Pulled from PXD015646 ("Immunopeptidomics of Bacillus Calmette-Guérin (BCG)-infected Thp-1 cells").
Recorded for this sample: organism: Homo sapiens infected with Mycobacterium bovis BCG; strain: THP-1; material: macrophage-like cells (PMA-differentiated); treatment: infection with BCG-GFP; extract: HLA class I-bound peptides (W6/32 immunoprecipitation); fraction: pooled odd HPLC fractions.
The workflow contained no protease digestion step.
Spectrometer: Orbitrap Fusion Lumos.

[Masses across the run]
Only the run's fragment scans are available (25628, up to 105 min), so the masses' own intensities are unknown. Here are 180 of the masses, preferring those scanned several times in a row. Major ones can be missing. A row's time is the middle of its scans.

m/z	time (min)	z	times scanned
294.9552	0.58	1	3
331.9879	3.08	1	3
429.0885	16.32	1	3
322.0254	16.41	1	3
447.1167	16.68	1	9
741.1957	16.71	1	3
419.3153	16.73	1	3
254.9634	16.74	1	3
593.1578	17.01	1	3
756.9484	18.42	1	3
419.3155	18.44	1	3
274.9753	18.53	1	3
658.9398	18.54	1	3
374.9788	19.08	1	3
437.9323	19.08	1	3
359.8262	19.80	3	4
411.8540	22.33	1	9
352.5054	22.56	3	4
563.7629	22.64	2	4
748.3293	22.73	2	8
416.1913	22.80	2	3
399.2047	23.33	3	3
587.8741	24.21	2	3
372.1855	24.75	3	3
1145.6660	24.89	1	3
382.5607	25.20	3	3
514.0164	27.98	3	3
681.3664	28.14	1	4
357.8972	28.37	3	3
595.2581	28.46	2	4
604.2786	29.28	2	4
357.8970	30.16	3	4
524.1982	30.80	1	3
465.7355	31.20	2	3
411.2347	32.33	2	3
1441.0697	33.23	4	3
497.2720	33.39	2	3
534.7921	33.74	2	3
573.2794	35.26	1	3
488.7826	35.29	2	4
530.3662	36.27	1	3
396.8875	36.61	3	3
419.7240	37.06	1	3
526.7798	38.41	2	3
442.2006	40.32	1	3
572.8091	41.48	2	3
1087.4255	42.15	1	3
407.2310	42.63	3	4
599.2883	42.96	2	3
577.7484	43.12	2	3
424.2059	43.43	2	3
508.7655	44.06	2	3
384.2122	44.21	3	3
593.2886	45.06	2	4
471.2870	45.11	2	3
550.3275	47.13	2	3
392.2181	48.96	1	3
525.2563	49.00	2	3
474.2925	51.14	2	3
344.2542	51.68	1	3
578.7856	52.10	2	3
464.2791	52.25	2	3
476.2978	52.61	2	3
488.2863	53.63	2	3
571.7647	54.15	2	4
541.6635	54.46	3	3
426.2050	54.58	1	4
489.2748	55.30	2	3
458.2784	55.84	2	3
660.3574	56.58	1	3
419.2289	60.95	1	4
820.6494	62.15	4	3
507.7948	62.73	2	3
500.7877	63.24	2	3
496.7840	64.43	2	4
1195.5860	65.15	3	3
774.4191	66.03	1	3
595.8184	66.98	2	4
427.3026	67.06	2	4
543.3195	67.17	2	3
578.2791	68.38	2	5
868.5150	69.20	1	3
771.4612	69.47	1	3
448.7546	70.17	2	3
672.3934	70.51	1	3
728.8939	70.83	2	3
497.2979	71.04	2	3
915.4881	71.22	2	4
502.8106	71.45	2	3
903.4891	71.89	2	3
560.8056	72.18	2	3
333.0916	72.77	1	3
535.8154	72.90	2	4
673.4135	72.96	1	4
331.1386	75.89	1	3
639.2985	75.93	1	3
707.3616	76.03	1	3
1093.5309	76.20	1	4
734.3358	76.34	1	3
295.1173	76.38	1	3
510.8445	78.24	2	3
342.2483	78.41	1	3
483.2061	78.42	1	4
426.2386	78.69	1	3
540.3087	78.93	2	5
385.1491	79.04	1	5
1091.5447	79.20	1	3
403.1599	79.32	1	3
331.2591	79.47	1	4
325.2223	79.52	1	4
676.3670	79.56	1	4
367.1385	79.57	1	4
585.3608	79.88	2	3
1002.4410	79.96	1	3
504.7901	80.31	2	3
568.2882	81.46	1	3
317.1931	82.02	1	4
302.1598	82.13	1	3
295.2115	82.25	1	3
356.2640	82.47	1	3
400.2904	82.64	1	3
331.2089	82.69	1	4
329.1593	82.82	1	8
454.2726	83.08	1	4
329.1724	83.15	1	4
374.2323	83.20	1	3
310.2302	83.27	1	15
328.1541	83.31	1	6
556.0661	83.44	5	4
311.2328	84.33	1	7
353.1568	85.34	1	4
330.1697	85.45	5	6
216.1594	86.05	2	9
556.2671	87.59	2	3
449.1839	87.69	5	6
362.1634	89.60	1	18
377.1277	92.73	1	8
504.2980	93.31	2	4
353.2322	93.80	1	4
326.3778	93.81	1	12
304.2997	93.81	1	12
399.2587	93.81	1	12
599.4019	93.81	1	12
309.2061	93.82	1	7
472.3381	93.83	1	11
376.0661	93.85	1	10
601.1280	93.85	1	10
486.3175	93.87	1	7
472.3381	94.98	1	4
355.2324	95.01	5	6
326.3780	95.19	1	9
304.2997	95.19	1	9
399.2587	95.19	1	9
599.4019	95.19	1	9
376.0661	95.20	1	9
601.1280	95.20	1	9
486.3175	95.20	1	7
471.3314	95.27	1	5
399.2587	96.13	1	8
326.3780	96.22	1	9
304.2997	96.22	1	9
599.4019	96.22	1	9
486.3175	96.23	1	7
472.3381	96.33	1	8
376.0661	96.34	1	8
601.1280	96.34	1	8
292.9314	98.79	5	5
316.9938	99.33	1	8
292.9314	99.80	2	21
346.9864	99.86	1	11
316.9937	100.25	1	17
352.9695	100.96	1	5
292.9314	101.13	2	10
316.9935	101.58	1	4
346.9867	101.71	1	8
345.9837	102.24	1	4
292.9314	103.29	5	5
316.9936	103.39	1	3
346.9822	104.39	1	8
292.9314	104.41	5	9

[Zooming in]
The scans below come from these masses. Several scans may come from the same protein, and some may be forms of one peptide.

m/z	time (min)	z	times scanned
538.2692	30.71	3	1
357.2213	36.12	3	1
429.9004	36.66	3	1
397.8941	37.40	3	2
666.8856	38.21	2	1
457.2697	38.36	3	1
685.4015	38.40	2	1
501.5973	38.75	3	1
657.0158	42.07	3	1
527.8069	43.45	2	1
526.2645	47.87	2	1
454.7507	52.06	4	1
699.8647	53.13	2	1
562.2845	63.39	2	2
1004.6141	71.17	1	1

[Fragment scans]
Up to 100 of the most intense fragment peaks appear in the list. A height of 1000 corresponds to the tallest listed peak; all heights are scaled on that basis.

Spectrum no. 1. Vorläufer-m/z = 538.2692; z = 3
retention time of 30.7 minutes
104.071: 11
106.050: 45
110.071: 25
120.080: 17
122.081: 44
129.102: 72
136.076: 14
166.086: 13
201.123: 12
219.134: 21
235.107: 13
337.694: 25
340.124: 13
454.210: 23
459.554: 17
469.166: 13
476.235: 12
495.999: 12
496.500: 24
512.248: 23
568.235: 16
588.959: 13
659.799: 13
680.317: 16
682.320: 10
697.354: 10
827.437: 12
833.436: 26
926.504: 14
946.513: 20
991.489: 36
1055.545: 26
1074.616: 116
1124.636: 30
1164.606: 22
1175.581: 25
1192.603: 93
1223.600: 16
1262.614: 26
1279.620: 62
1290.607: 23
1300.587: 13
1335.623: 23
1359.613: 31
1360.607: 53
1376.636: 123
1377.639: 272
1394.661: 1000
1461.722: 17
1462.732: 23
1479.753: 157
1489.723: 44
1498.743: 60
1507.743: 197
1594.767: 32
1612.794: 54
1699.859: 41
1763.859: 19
Plausible peptides:
- NGERIEKVEHSDLS [0.99]
Assignments: 106.050 y1, 219.134 y2, 1498.743 y13, 827.437 b7, 926.504 b8, 1055.545 b9, 1192.603 b10, 1394.661 b12, 1507.743 b13, 201.123 y2-H2O, 682.320 b6-NH3, 1175.581 b10-NH3, 1262.614 b11-NH3, 1377.639 b12-NH3, 1489.723 b13-H2O, 1164.606 a10, 1479.753 a13, 1612.794 parent, 340.124 HSD internal, 469.166 EHSD internal, 110.071 imm(H)

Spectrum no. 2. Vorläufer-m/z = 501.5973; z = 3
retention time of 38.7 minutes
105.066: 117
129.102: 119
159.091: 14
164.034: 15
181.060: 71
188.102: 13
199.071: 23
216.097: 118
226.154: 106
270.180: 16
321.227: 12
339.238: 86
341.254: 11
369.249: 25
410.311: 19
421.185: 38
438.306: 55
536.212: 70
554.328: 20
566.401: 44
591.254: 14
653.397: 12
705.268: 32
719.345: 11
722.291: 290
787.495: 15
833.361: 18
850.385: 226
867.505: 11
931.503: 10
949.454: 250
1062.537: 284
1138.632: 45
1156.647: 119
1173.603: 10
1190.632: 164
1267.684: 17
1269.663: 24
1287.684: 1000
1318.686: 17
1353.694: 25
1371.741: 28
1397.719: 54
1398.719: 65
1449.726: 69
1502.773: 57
Plausible peptides:
- SQPKIVKWDRDM [0.99]
Assignments: 421.185 y3, 536.212 y4, 722.291 y5, 850.385 y6, 949.454 y7, 1062.537 y8, 1190.632 y9, 1287.684 y10, 216.097 b2, 554.328 b5, 653.397 b6, 705.268 y5-NH3, 833.361 y6-NH3, 1173.603 y9-NH3, 1269.663 y10-H2O, 1398.719 y11-NH3, 199.071 b2-NH3, 188.102 a2, 1502.773 parent, 226.154 PK internal, 339.238 PKI internal, 341.254 KIV internal, 438.306 PKIV internal, 566.401 PKIVK internal, 159.091 imm(W)

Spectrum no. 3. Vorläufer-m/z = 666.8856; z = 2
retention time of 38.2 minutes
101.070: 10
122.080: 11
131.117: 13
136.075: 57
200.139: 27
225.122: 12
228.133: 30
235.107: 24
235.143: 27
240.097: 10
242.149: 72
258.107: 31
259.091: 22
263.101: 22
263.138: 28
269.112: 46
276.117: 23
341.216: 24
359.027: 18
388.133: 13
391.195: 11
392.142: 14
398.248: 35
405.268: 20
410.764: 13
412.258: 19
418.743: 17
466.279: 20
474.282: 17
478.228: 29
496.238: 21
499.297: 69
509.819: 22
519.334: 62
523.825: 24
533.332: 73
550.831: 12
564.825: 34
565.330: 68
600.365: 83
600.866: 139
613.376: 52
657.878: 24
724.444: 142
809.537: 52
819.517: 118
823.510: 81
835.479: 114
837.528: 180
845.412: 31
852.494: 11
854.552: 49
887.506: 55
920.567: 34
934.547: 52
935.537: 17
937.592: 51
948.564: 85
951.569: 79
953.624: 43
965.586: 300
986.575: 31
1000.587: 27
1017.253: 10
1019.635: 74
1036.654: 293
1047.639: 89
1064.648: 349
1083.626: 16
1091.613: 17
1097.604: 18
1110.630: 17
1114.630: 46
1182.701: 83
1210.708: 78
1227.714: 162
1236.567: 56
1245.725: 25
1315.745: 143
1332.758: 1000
Plausible peptides:
- IQRTPKIQVYS [0.99]
Assignments: 269.112 y2, 496.238 y4, 1091.613 y9, 242.149 b2, 398.248 b3, 499.297 b4, 724.444 b6, 837.528 b7, 965.586 b8, 1064.648 b9, 1227.714 b10, 478.228 y4-H2O, 225.122 b2-NH3, 819.517 b7-H2O, 948.564 b8-NH3, 523.825 b9-H2O++, 809.537 a7, 937.592 a8, 1036.654 a9, 657.878 parent-H2O++, 1332.758 parent, 341.216 IQV internal, 391.195 QVY internal, 101.070 imm(Q), 136.075 imm(Y)

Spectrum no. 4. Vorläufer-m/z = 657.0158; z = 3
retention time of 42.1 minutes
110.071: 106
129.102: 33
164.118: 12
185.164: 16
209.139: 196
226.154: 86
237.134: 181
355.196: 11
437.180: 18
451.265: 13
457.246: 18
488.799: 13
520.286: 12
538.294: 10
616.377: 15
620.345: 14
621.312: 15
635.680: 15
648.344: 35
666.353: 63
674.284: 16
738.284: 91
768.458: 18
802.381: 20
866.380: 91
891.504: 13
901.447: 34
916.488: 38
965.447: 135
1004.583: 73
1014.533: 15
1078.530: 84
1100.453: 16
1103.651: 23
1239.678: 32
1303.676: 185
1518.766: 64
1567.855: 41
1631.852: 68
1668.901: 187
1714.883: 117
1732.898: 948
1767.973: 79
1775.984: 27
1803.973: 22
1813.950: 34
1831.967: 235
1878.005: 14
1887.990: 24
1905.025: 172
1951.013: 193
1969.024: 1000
Plausible peptides:
- HVTLSQPKIVKWDRDM(+15.99) [0.99]
Assignments: 437.180 y3, 738.284 y5, 866.380 y6, 965.447 y7, 1078.530 y8, 1303.676 y10, 1518.766 y12, 1631.852 y13, 1732.898 y14, 1831.967 y15, 916.488 y15++, 237.134 b2, 451.265 b4, 538.294 b5, 666.353 b6, 891.504 b8, 1004.583 b9, 1103.651 b10, 616.377 b11++, 1803.973 b15, 674.284 y5-CH4SO, 802.381 y6-CH4SO, 901.447 y7-CH4SO, 1014.533 y8-CH4SO, 1239.678 y10-CH4SO, 1567.855 y13-CH4SO, 1668.901 y14-CH4SO, 1714.883 y14-H2O, 1767.973 y15-CH4SO, 1813.950 y15-H2O, 520.286 b5-H2O, 648.344 b6-H2O, 209.139 a2, 1775.984 a15, 635.680 parent-CH4SO+++, 1969.024 parent, 226.154 PK internal, 110.071 imm(H)

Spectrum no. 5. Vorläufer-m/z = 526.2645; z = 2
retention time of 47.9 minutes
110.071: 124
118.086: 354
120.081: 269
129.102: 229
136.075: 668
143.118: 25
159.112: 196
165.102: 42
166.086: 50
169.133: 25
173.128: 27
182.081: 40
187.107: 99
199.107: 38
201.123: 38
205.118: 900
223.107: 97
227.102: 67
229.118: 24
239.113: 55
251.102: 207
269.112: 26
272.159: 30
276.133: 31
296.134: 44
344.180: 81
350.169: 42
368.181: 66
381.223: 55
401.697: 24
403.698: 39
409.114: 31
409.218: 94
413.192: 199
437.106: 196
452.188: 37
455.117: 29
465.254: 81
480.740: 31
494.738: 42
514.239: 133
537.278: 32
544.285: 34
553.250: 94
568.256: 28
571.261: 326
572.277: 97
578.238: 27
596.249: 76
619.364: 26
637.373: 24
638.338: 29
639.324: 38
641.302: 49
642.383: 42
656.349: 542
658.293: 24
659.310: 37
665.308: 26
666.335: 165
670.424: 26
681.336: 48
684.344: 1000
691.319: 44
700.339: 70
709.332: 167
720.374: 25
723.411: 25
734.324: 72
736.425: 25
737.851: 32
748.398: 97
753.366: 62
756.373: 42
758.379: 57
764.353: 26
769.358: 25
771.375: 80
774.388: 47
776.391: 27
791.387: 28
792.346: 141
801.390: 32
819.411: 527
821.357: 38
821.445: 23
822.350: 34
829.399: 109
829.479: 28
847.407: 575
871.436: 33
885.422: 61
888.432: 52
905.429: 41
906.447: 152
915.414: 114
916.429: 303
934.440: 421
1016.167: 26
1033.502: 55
Plausible peptides:
- FQHTGIYSV [0.99]
Assignments: 118.086 y1, 205.118 y2, 368.181 y3, 776.391 y7, 276.133 b2, 413.192 b3, 514.239 b4, 571.261 b5, 684.344 b6, 847.407 b7, 934.440 b8, 187.107 y2-H2O, 350.169 y3-H2O, 758.379 y7-H2O, 553.250 b5-H2O, 666.335 b6-H2O, 829.399 b7-H2O, 916.429 b8-H2O, 656.349 a6, 819.411 a7, 906.447 a8, 223.107 YS-CO internal, 239.113 HT internal, 251.102 YS internal, 272.159 TGI internal, 296.134 HTG internal, 409.218 HTGI internal, 110.071 imm(H), 120.081 imm(F), 136.075 imm(Y)

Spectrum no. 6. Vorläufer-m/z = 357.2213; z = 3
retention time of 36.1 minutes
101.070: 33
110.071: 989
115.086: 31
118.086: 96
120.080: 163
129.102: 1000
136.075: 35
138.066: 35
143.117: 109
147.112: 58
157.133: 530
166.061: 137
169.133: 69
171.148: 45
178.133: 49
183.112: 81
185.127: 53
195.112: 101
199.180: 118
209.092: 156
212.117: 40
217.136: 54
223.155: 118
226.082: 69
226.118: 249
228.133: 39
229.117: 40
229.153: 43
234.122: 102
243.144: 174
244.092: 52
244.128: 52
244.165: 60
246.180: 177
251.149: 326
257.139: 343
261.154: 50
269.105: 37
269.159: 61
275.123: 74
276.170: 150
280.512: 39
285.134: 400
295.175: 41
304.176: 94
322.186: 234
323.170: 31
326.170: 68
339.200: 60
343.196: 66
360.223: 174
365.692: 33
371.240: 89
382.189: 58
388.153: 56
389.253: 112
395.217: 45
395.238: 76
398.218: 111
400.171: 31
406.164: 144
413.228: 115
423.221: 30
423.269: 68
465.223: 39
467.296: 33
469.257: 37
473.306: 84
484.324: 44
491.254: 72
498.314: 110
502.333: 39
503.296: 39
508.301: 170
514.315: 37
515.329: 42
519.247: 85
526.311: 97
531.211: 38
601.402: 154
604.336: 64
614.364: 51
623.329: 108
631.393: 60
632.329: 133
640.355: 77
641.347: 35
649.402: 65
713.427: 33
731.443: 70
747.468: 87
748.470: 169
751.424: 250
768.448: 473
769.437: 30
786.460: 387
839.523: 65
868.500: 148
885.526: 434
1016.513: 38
Plausible peptides:
- ALHFKINKV [0.99]
Assignments: 118.086 y1, 246.180 y2, 360.223 y3, 473.306 y4, 601.402 y5, 748.470 y6, 885.526 y7, 185.127 b2, 322.186 b3, 469.257 b4, 229.153 y2-NH3, 343.196 y3-NH3, 731.443 y6-NH3, 868.500 y7-NH3, 304.176 b3-H2O, 157.133 a2, 389.253 FKI internal, 398.218 LHF internal, 413.228 HFK internal, 484.324 KINK internal, 503.296 FKIN internal, 526.311 LHFK internal, 110.071 imm(H), 120.080 imm(F)

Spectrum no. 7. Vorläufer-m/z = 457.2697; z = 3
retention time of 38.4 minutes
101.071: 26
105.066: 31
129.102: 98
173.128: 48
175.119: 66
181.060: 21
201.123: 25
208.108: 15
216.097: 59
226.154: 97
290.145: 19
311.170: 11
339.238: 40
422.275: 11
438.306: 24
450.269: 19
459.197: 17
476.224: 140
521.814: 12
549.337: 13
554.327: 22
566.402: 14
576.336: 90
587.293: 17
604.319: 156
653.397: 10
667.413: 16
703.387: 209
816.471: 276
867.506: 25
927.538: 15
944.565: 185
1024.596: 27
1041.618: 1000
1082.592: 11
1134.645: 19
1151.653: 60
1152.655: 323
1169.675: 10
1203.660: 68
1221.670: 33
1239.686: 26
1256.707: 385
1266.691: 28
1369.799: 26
Plausible peptides:
- LSQPKIVKWDR [0.99]
Assignments: 175.119 y1, 290.145 y2, 476.224 y3, 604.319 y4, 703.387 y5, 816.471 y6, 944.565 y7, 1041.618 y8, 1169.675 y9, 1256.707 y10, 201.123 b2, 554.327 b5, 667.413 b6, 459.197 y3-NH3, 587.293 y4-NH3, 927.538 y7-NH3, 1024.596 y8-NH3, 1152.655 y9-NH3, 576.336 y9-H2O++, 1239.686 y10-NH3, 311.170 b3-H2O, 173.128 a2, 1369.799 parent, 216.097 SQ internal, 226.154 PK internal, 339.238 PKI internal, 438.306 PKIV internal, 566.402 PKIVK internal, 101.071 imm(Q)

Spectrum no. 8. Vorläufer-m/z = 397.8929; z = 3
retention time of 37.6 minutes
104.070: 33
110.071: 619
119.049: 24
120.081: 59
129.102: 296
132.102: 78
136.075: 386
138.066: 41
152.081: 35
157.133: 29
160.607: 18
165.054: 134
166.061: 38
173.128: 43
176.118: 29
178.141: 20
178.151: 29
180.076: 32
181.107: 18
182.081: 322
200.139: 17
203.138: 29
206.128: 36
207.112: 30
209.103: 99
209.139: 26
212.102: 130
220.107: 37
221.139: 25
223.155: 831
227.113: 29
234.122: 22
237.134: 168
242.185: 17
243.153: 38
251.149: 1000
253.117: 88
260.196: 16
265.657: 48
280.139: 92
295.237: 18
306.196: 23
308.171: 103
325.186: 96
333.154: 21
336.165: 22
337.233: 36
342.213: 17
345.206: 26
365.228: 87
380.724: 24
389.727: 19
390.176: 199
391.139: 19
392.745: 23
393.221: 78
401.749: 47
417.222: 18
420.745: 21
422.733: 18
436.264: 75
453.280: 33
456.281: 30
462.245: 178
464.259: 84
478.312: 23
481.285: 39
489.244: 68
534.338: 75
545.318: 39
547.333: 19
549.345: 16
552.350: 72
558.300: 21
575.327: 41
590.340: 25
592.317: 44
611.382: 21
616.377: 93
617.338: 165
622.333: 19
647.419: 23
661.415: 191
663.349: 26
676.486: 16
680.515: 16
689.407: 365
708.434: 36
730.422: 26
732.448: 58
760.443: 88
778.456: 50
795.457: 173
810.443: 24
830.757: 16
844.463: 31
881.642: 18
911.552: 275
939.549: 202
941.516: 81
Plausible peptides:
- HLPNIKVHAY [0.99]
Assignments: 182.081 y1, 253.117 y2, 390.176 y3, 489.244 y4, 617.338 y5, 730.422 y6, 844.463 y7, 422.733 y7++, 941.516 y8, 251.149 b2, 462.245 b4, 575.327 b5, 401.749 b7++, 939.549 b8, 558.300 b5-NH3, 392.745 b7-H2O++, 223.155 a2, 547.333 a5, 911.552 a8, 181.107 HA-CO internal, 209.103 HA internal, 209.139 VH-CO internal, 212.102 PN internal, 237.134 VH internal, 242.185 IK internal, 308.171 VHA internal, 325.186 LPN internal, 365.228 KVH internal, 436.264 KVHA internal, 453.280 PNIK internal, 478.312 IKVH internal, 552.350 PNIKV internal, 689.407 PNIKVH internal, 110.071 imm(H), 136.075 imm(Y)

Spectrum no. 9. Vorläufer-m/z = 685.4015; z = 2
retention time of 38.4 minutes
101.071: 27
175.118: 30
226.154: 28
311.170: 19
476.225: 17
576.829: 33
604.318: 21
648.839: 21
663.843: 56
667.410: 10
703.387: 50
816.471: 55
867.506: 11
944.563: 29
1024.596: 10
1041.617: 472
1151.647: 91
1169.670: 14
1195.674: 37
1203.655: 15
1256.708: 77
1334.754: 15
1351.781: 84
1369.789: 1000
The same neutral mass as scan 7, at another charge and at about the same time. Shared peaks include scan 7's y3, y4, y5, y6, y7, y8, y9 and y10.
Plausible peptides:
- LSQPKIVKWDR [0.99]
Assignments: 175.118 y1, 476.225 y3, 604.318 y4, 703.387 y5, 816.471 y6, 944.563 y7, 1041.617 y8, 1169.670 y9, 1256.708 y10, 667.410 b6, 1195.674 b10, 1024.596 y8-NH3, 576.829 y9-NH3++, 311.170 b3-H2O, 1369.789 parent, 226.154 PK internal, 101.071 imm(Q)

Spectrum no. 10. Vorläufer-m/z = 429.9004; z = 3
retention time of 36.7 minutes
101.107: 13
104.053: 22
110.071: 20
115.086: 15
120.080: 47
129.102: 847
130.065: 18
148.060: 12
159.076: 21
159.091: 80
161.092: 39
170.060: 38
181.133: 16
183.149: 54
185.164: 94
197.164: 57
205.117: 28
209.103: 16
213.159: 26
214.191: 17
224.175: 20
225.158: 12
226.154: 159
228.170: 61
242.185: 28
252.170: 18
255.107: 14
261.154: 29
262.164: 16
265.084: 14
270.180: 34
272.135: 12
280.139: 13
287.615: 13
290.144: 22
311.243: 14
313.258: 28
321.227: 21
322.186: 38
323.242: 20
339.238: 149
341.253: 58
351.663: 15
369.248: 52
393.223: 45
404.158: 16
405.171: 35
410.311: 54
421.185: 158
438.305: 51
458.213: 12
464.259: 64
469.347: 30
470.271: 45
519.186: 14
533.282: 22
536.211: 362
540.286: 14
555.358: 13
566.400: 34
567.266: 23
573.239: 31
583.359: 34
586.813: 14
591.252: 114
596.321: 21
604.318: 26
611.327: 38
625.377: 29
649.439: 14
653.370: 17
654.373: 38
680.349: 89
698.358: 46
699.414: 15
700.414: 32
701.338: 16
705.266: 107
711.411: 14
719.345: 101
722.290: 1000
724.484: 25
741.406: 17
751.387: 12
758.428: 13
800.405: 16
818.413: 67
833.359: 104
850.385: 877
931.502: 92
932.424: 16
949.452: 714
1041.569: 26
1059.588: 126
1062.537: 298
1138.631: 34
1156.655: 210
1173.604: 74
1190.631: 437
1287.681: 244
Against scan 2, this peptide measures about 215.09 Da lighter. Shared peaks include that scan's y3, y4, y5, y6, y7, y8 and y9. Shifted by that mass: that scan's b5 to 339.238 (b3 here), b6 to 438.305 (b4 here).
Plausible peptides:
- PKIVKWDRDM [0.99]
Assignments: 265.084 y2, 421.185 y3, 536.211 y4, 722.290 y5, 850.385 y6, 949.452 y7, 1062.537 y8, 1190.631 y9, 226.154 b2, 339.238 b3, 438.305 b4, 566.400 b5, 1138.631 b9, 404.158 y3-NH3, 519.186 y4-NH3, 705.266 y5-NH3, 833.359 y6-NH3, 932.424 y7-NH3, 1173.604 y9-NH3, 586.813 y9-H2O++, 321.227 b3-H2O, 311.243 a3, 410.311 a4, 1287.681 parent, 185.164 IV-CO internal, 213.159 IV internal, 214.191 KI-CO internal, 228.170 VK internal, 242.185 KI internal, 272.135 DR internal, 341.253 KIV internal, 458.213 WDR internal, 469.347 KIVK internal, 573.239 WDRD internal, 101.107 imm(K), 104.053 imm(M), 159.091 imm(W)

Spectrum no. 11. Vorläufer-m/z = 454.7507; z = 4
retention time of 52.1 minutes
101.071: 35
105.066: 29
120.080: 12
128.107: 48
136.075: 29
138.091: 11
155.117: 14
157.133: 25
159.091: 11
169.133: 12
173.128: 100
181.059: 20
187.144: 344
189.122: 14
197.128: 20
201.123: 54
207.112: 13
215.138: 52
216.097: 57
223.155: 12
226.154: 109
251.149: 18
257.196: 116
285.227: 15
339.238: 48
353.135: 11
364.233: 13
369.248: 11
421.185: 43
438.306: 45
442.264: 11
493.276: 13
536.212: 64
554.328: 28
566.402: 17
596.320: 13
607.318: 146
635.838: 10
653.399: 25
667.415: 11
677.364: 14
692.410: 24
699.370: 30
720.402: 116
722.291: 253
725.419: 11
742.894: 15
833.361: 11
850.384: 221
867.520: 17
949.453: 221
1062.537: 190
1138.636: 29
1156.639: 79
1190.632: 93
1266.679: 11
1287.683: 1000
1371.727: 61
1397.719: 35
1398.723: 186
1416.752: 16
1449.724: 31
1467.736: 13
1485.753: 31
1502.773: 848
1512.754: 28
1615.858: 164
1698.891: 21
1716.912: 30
Against scan 2, the neutral mass is about 313.20 Da heavier. The peaks in common include scan 2's y3, y4, y5, y6, y7, y8, y9 and y10. Moved by the same mass: that scan's b5 to 867.520 (b8 here).
Plausible peptides:
- VTLSQPKIVKWDRDM [0.99]
Assignments: 421.185 y3, 536.212 y4, 722.291 y5, 850.384 y6, 949.453 y7, 1062.537 y8, 1190.632 y9, 1287.683 y10, 1502.773 y12, 1615.858 y13, 1716.912 y14, 201.123 b2, 867.520 b8, 353.135 y5-NH3++, 833.361 y6-NH3, 635.838 y10-NH3++, 1397.719 y11-H2O, 1398.723 y11-NH3, 699.370 y11-H2O++, 1485.753 y12-NH3, 1698.891 y14-H2O, 173.128 a2, 187.144 TL-CO internal, 197.128 TL-H2O internal, 215.138 TL internal, 216.097 SQ internal, 226.154 PK internal, 339.238 PKI internal, 438.306 PKIV internal, 566.402 PKIVK internal, 101.071 imm(Q), 159.091 imm(W)

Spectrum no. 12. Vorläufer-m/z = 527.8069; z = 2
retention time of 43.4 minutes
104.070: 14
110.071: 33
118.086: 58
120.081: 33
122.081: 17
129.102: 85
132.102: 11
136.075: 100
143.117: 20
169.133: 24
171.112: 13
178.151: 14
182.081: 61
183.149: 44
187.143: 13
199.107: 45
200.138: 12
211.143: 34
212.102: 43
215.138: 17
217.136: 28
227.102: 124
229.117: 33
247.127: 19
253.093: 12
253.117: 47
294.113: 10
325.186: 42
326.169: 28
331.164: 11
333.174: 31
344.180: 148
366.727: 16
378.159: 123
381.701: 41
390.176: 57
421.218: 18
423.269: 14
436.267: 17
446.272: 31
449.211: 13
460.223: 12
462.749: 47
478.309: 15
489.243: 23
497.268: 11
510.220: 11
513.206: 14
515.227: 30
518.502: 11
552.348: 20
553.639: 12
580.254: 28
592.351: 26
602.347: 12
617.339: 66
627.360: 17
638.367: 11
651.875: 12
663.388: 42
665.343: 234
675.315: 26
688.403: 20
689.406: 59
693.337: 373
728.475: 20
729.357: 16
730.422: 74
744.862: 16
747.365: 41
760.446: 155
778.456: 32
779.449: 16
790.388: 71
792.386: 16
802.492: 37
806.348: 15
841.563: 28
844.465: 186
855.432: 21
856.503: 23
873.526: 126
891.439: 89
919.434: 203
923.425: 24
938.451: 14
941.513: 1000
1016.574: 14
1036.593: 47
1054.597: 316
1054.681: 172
Compared with scan 8, the neutral mass is about 137.06 Da lighter. The peaks in common include scan 8's y1, y2, y3, y4, y5, y6, y7 and y8. Moved by the same mass: that scan's b4 to 325.186 (b3 here), b8 to 802.492 (b7 here).
Plausible peptides:
- LPNIKVHAY [0.99]
Assignments: 182.081 y1, 253.117 y2, 390.176 y3, 489.243 y4, 617.339 y5, 730.422 y6, 844.465 y7, 941.513 y8, 211.143 b2, 325.186 b3, 802.492 b7, 873.526 b8, 462.749 y8-NH3++, 856.503 b8-NH3, 183.149 a2, 1054.597 parent, 436.267 KVHA internal, 478.309 IKVH internal, 552.348 PNIKV internal, 689.406 PNIKVH internal, 110.071 imm(H), 136.075 imm(Y)

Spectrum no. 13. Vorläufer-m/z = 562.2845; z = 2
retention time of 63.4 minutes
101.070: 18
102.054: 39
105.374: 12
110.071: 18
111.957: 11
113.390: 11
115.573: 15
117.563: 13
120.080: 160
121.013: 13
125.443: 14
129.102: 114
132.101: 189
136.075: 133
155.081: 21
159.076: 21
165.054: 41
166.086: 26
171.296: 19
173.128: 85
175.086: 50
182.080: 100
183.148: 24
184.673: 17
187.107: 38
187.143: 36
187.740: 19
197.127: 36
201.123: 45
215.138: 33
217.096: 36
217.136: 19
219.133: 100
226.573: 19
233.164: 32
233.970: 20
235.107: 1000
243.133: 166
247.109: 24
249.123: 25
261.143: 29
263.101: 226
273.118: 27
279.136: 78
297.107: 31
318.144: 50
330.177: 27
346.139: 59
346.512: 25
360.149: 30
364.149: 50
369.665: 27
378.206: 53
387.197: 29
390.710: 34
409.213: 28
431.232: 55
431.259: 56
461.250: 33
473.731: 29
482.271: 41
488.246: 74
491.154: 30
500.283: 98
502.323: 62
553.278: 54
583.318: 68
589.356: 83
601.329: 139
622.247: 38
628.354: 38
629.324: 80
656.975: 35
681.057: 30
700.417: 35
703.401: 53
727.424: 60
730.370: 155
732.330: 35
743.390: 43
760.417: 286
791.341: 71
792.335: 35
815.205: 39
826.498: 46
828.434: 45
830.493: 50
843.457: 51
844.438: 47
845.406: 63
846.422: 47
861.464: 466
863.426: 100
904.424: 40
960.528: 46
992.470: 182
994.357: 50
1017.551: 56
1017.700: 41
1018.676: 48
Plausible peptides:
- DFTGNSKLEL [0.99]
Assignments: 132.101 y1, 261.143 y2, 502.323 y4, 589.356 y5, 703.401 y6, 760.417 y7, 861.464 y8, 431.232 y8++, 263.101 b2, 364.149 b3, 622.247 b6, 863.426 b8, 992.470 b9, 243.133 y2-H2O, 743.390 y7-NH3, 843.457 y8-H2O, 844.438 y8-NH3, 346.139 b3-H2O, 732.330 b7-H2O, 845.406 b8-H2O, 235.107 a2, 553.278 parent-H2O++, 159.076 TG internal, 249.123 FT internal, 273.118 TGN internal, 330.177 NSK internal, 360.149 TGNS internal, 387.197 GNSK internal, 102.054 imm(E), 120.080 imm(F)

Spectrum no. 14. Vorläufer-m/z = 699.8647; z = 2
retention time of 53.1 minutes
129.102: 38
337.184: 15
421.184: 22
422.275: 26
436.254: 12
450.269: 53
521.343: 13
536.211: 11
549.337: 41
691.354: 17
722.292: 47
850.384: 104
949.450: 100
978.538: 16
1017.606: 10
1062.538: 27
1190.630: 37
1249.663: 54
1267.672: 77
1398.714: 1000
Against scan 2, this peptide measures about 104.06 Da lighter. The peaks in common include that scan's y3, y4, y5, y6, y7, y8 and y9. Shifted by that mass: scan 2's b5 to 450.269 (b4 here), b6 to 549.337 (b5 here).
Plausible peptides:
- (-17.03)-QPKIVKWDRDM [0.99]
Assignments: 421.184 y3, 536.211 y4, 722.292 y5, 850.384 y6, 949.450 y7, 1062.538 y8, 1190.630 y9, 337.184 b3, 450.269 b4, 549.337 b5, 978.538 b8, 1249.663 b10, 422.275 a4, 521.343 a5, 691.354 parent-NH3++, 1398.714 parent

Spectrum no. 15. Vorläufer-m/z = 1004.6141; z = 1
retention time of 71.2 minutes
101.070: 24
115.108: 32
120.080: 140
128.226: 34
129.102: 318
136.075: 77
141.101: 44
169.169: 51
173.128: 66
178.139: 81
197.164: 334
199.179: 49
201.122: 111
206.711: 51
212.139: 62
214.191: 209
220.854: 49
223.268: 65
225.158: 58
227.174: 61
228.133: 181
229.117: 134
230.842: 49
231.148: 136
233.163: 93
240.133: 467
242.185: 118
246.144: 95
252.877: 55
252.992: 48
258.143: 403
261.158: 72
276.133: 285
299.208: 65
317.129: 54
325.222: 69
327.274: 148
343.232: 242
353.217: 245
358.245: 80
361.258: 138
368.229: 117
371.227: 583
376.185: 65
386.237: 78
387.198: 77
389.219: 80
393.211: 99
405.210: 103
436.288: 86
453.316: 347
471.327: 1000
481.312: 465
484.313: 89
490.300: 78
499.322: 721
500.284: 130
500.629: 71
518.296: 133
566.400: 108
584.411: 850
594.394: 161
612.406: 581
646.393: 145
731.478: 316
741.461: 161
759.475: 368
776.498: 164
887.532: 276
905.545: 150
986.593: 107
Plausible peptides:
- KIGSIIFQV [0.99]
Assignments: 246.144 y2, 393.211 y3, 242.185 b2, 299.208 b3, 386.237 b4, 499.322 b5, 612.406 b6, 759.475 b7, 887.532 b8, 228.133 y2-H2O, 368.229 b4-H2O, 481.312 b5-H2O, 594.394 b6-H2O, 741.461 b7-H2O, 214.191 a2, 358.245 a4, 471.327 a5, 584.411 a6, 731.478 a7, 986.593 parent-H2O, 240.133 IGS-H2O internal, 258.143 IGS internal, 371.227 IGSI internal, 389.219 IFQ internal, 101.070 imm(Q), 120.080 imm(F)

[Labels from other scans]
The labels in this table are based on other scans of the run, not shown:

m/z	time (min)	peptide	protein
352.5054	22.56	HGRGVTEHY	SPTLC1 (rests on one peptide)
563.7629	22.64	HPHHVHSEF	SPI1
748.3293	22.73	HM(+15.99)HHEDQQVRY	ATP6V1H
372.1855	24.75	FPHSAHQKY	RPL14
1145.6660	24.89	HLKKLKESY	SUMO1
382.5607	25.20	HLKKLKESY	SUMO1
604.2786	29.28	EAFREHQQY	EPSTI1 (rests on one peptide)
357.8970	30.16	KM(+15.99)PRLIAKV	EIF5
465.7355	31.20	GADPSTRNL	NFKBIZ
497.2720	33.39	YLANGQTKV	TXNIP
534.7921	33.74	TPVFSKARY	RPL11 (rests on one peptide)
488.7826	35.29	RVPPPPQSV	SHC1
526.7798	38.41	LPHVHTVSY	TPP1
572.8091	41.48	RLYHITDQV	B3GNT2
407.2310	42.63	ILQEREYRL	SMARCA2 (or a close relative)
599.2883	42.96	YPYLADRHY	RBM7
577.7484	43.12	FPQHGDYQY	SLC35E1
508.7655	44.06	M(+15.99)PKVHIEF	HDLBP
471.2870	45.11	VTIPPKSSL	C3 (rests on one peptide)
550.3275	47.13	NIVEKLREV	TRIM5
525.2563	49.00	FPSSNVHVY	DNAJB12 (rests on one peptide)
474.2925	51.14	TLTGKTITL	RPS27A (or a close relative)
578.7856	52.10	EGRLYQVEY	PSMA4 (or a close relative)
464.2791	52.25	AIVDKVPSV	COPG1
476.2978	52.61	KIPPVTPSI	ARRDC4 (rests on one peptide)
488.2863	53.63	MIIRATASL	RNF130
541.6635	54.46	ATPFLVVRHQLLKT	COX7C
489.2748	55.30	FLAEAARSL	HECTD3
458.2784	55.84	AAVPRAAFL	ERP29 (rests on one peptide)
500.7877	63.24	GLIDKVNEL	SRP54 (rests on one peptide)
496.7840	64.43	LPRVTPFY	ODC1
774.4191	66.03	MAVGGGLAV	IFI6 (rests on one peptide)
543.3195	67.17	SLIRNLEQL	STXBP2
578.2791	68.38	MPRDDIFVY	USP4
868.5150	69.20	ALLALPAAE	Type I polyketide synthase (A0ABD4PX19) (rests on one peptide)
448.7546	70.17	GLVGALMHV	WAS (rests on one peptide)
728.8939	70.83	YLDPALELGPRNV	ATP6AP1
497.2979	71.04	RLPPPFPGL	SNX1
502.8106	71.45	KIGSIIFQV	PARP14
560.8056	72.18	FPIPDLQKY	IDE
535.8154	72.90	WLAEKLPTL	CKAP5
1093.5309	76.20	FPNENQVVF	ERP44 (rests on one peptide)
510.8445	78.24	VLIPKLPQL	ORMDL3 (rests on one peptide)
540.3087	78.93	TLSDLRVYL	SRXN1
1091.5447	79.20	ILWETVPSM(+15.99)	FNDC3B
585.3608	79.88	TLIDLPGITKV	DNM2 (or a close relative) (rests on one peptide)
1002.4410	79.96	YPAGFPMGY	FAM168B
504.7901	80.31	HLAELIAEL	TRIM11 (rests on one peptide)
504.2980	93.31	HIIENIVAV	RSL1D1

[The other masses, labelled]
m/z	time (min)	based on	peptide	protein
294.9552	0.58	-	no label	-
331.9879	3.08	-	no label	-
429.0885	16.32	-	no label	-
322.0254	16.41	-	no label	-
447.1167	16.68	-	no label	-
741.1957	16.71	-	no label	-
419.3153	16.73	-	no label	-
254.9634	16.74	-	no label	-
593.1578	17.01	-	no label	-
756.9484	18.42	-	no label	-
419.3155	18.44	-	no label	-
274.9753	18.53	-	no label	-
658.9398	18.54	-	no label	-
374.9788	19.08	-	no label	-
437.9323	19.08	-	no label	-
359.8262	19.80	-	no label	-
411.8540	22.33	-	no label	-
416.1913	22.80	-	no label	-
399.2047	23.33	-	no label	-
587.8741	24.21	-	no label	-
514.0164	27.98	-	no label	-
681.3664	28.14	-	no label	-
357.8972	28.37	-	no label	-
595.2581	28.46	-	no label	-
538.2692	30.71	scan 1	NGERIEKVEHSDLS	B2M
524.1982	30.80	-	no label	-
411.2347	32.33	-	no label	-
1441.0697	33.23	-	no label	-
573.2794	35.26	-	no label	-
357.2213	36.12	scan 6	ALHFKINKV	SH2D3C
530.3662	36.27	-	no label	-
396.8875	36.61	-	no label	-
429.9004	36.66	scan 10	PKIVKWDRDM	B2M
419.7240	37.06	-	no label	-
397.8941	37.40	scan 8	HLPNIKVHAY	FBXL20
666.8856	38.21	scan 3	IQRTPKIQVYS	B2M
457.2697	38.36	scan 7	LSQPKIVKWDR	B2M
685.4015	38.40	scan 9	LSQPKIVKWDR	B2M
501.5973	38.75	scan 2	SQPKIVKWDRDM	B2M
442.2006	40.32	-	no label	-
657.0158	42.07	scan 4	HVTLSQPKIVKWDRDM(+15.99)	B2M
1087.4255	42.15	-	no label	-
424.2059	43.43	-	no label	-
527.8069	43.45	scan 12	LPNIKVHAY	FBXL20
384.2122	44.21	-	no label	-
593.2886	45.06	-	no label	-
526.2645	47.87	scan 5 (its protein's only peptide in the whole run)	FQHTGIYSV	TRPV2 (rests on one peptide)
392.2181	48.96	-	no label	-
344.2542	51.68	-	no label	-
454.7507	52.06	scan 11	VTLSQPKIVKWDRDM	B2M
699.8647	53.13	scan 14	(-17.03)-QPKIVKWDRDM	B2M
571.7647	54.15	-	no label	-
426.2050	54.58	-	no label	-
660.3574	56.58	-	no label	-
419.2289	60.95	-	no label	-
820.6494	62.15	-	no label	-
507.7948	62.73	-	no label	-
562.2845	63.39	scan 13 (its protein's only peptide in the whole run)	DFTGNSKLEL	NCF4 (rests on one peptide)
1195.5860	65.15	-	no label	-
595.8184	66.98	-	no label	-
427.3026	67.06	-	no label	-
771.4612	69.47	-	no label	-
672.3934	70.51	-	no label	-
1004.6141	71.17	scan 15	KIGSIIFQV	PARP14
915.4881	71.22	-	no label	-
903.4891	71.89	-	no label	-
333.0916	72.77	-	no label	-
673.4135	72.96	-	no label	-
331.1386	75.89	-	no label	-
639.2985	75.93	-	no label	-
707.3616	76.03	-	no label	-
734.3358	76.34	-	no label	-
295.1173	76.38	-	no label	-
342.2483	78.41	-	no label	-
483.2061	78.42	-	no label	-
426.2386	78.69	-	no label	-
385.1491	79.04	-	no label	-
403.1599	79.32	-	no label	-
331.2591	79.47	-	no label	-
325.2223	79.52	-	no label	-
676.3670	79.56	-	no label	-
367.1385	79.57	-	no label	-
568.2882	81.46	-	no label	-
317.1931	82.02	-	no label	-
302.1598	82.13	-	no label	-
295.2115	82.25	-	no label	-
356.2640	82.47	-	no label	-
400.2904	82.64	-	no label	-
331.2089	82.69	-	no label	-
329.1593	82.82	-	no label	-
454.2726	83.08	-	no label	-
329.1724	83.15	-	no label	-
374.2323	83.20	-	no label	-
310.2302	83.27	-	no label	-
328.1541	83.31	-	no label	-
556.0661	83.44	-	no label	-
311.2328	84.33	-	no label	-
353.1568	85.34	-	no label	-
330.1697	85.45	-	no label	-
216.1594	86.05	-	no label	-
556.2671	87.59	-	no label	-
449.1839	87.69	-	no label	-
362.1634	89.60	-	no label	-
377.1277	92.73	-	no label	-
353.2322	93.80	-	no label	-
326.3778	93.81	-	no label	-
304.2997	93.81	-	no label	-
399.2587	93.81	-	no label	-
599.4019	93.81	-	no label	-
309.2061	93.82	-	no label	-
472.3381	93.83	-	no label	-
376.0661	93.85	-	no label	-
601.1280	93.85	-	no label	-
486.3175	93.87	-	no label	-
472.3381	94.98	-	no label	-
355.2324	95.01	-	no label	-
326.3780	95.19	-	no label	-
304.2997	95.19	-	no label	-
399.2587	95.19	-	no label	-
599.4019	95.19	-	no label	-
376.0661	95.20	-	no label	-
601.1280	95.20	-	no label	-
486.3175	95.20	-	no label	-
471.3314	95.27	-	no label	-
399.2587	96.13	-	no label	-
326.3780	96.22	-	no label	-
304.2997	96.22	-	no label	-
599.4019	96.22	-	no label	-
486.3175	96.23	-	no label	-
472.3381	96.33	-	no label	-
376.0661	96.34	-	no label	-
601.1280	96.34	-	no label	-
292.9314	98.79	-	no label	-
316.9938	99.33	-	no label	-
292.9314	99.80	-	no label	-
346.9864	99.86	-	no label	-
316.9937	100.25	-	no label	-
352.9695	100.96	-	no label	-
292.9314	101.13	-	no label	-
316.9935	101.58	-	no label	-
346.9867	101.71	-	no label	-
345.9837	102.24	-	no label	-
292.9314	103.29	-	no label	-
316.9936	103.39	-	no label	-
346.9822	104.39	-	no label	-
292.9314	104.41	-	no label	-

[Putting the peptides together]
- Scans 1, 2, 3, 4, 7, 9, 10, 11 and 14: 8 peptides of Beta-2-microglobulin (B2M, P61769, Homo sapiens). These scans cover residues 21-31, 62-75 and 104-119 of its 119 residues.
- Scans 8 and 12: 2 peptides of F-box/LRR-repeat protein 20 (FBXL20, Q96IG2, Homo sapiens). These scans cover residues 403-412 of its 436 residues.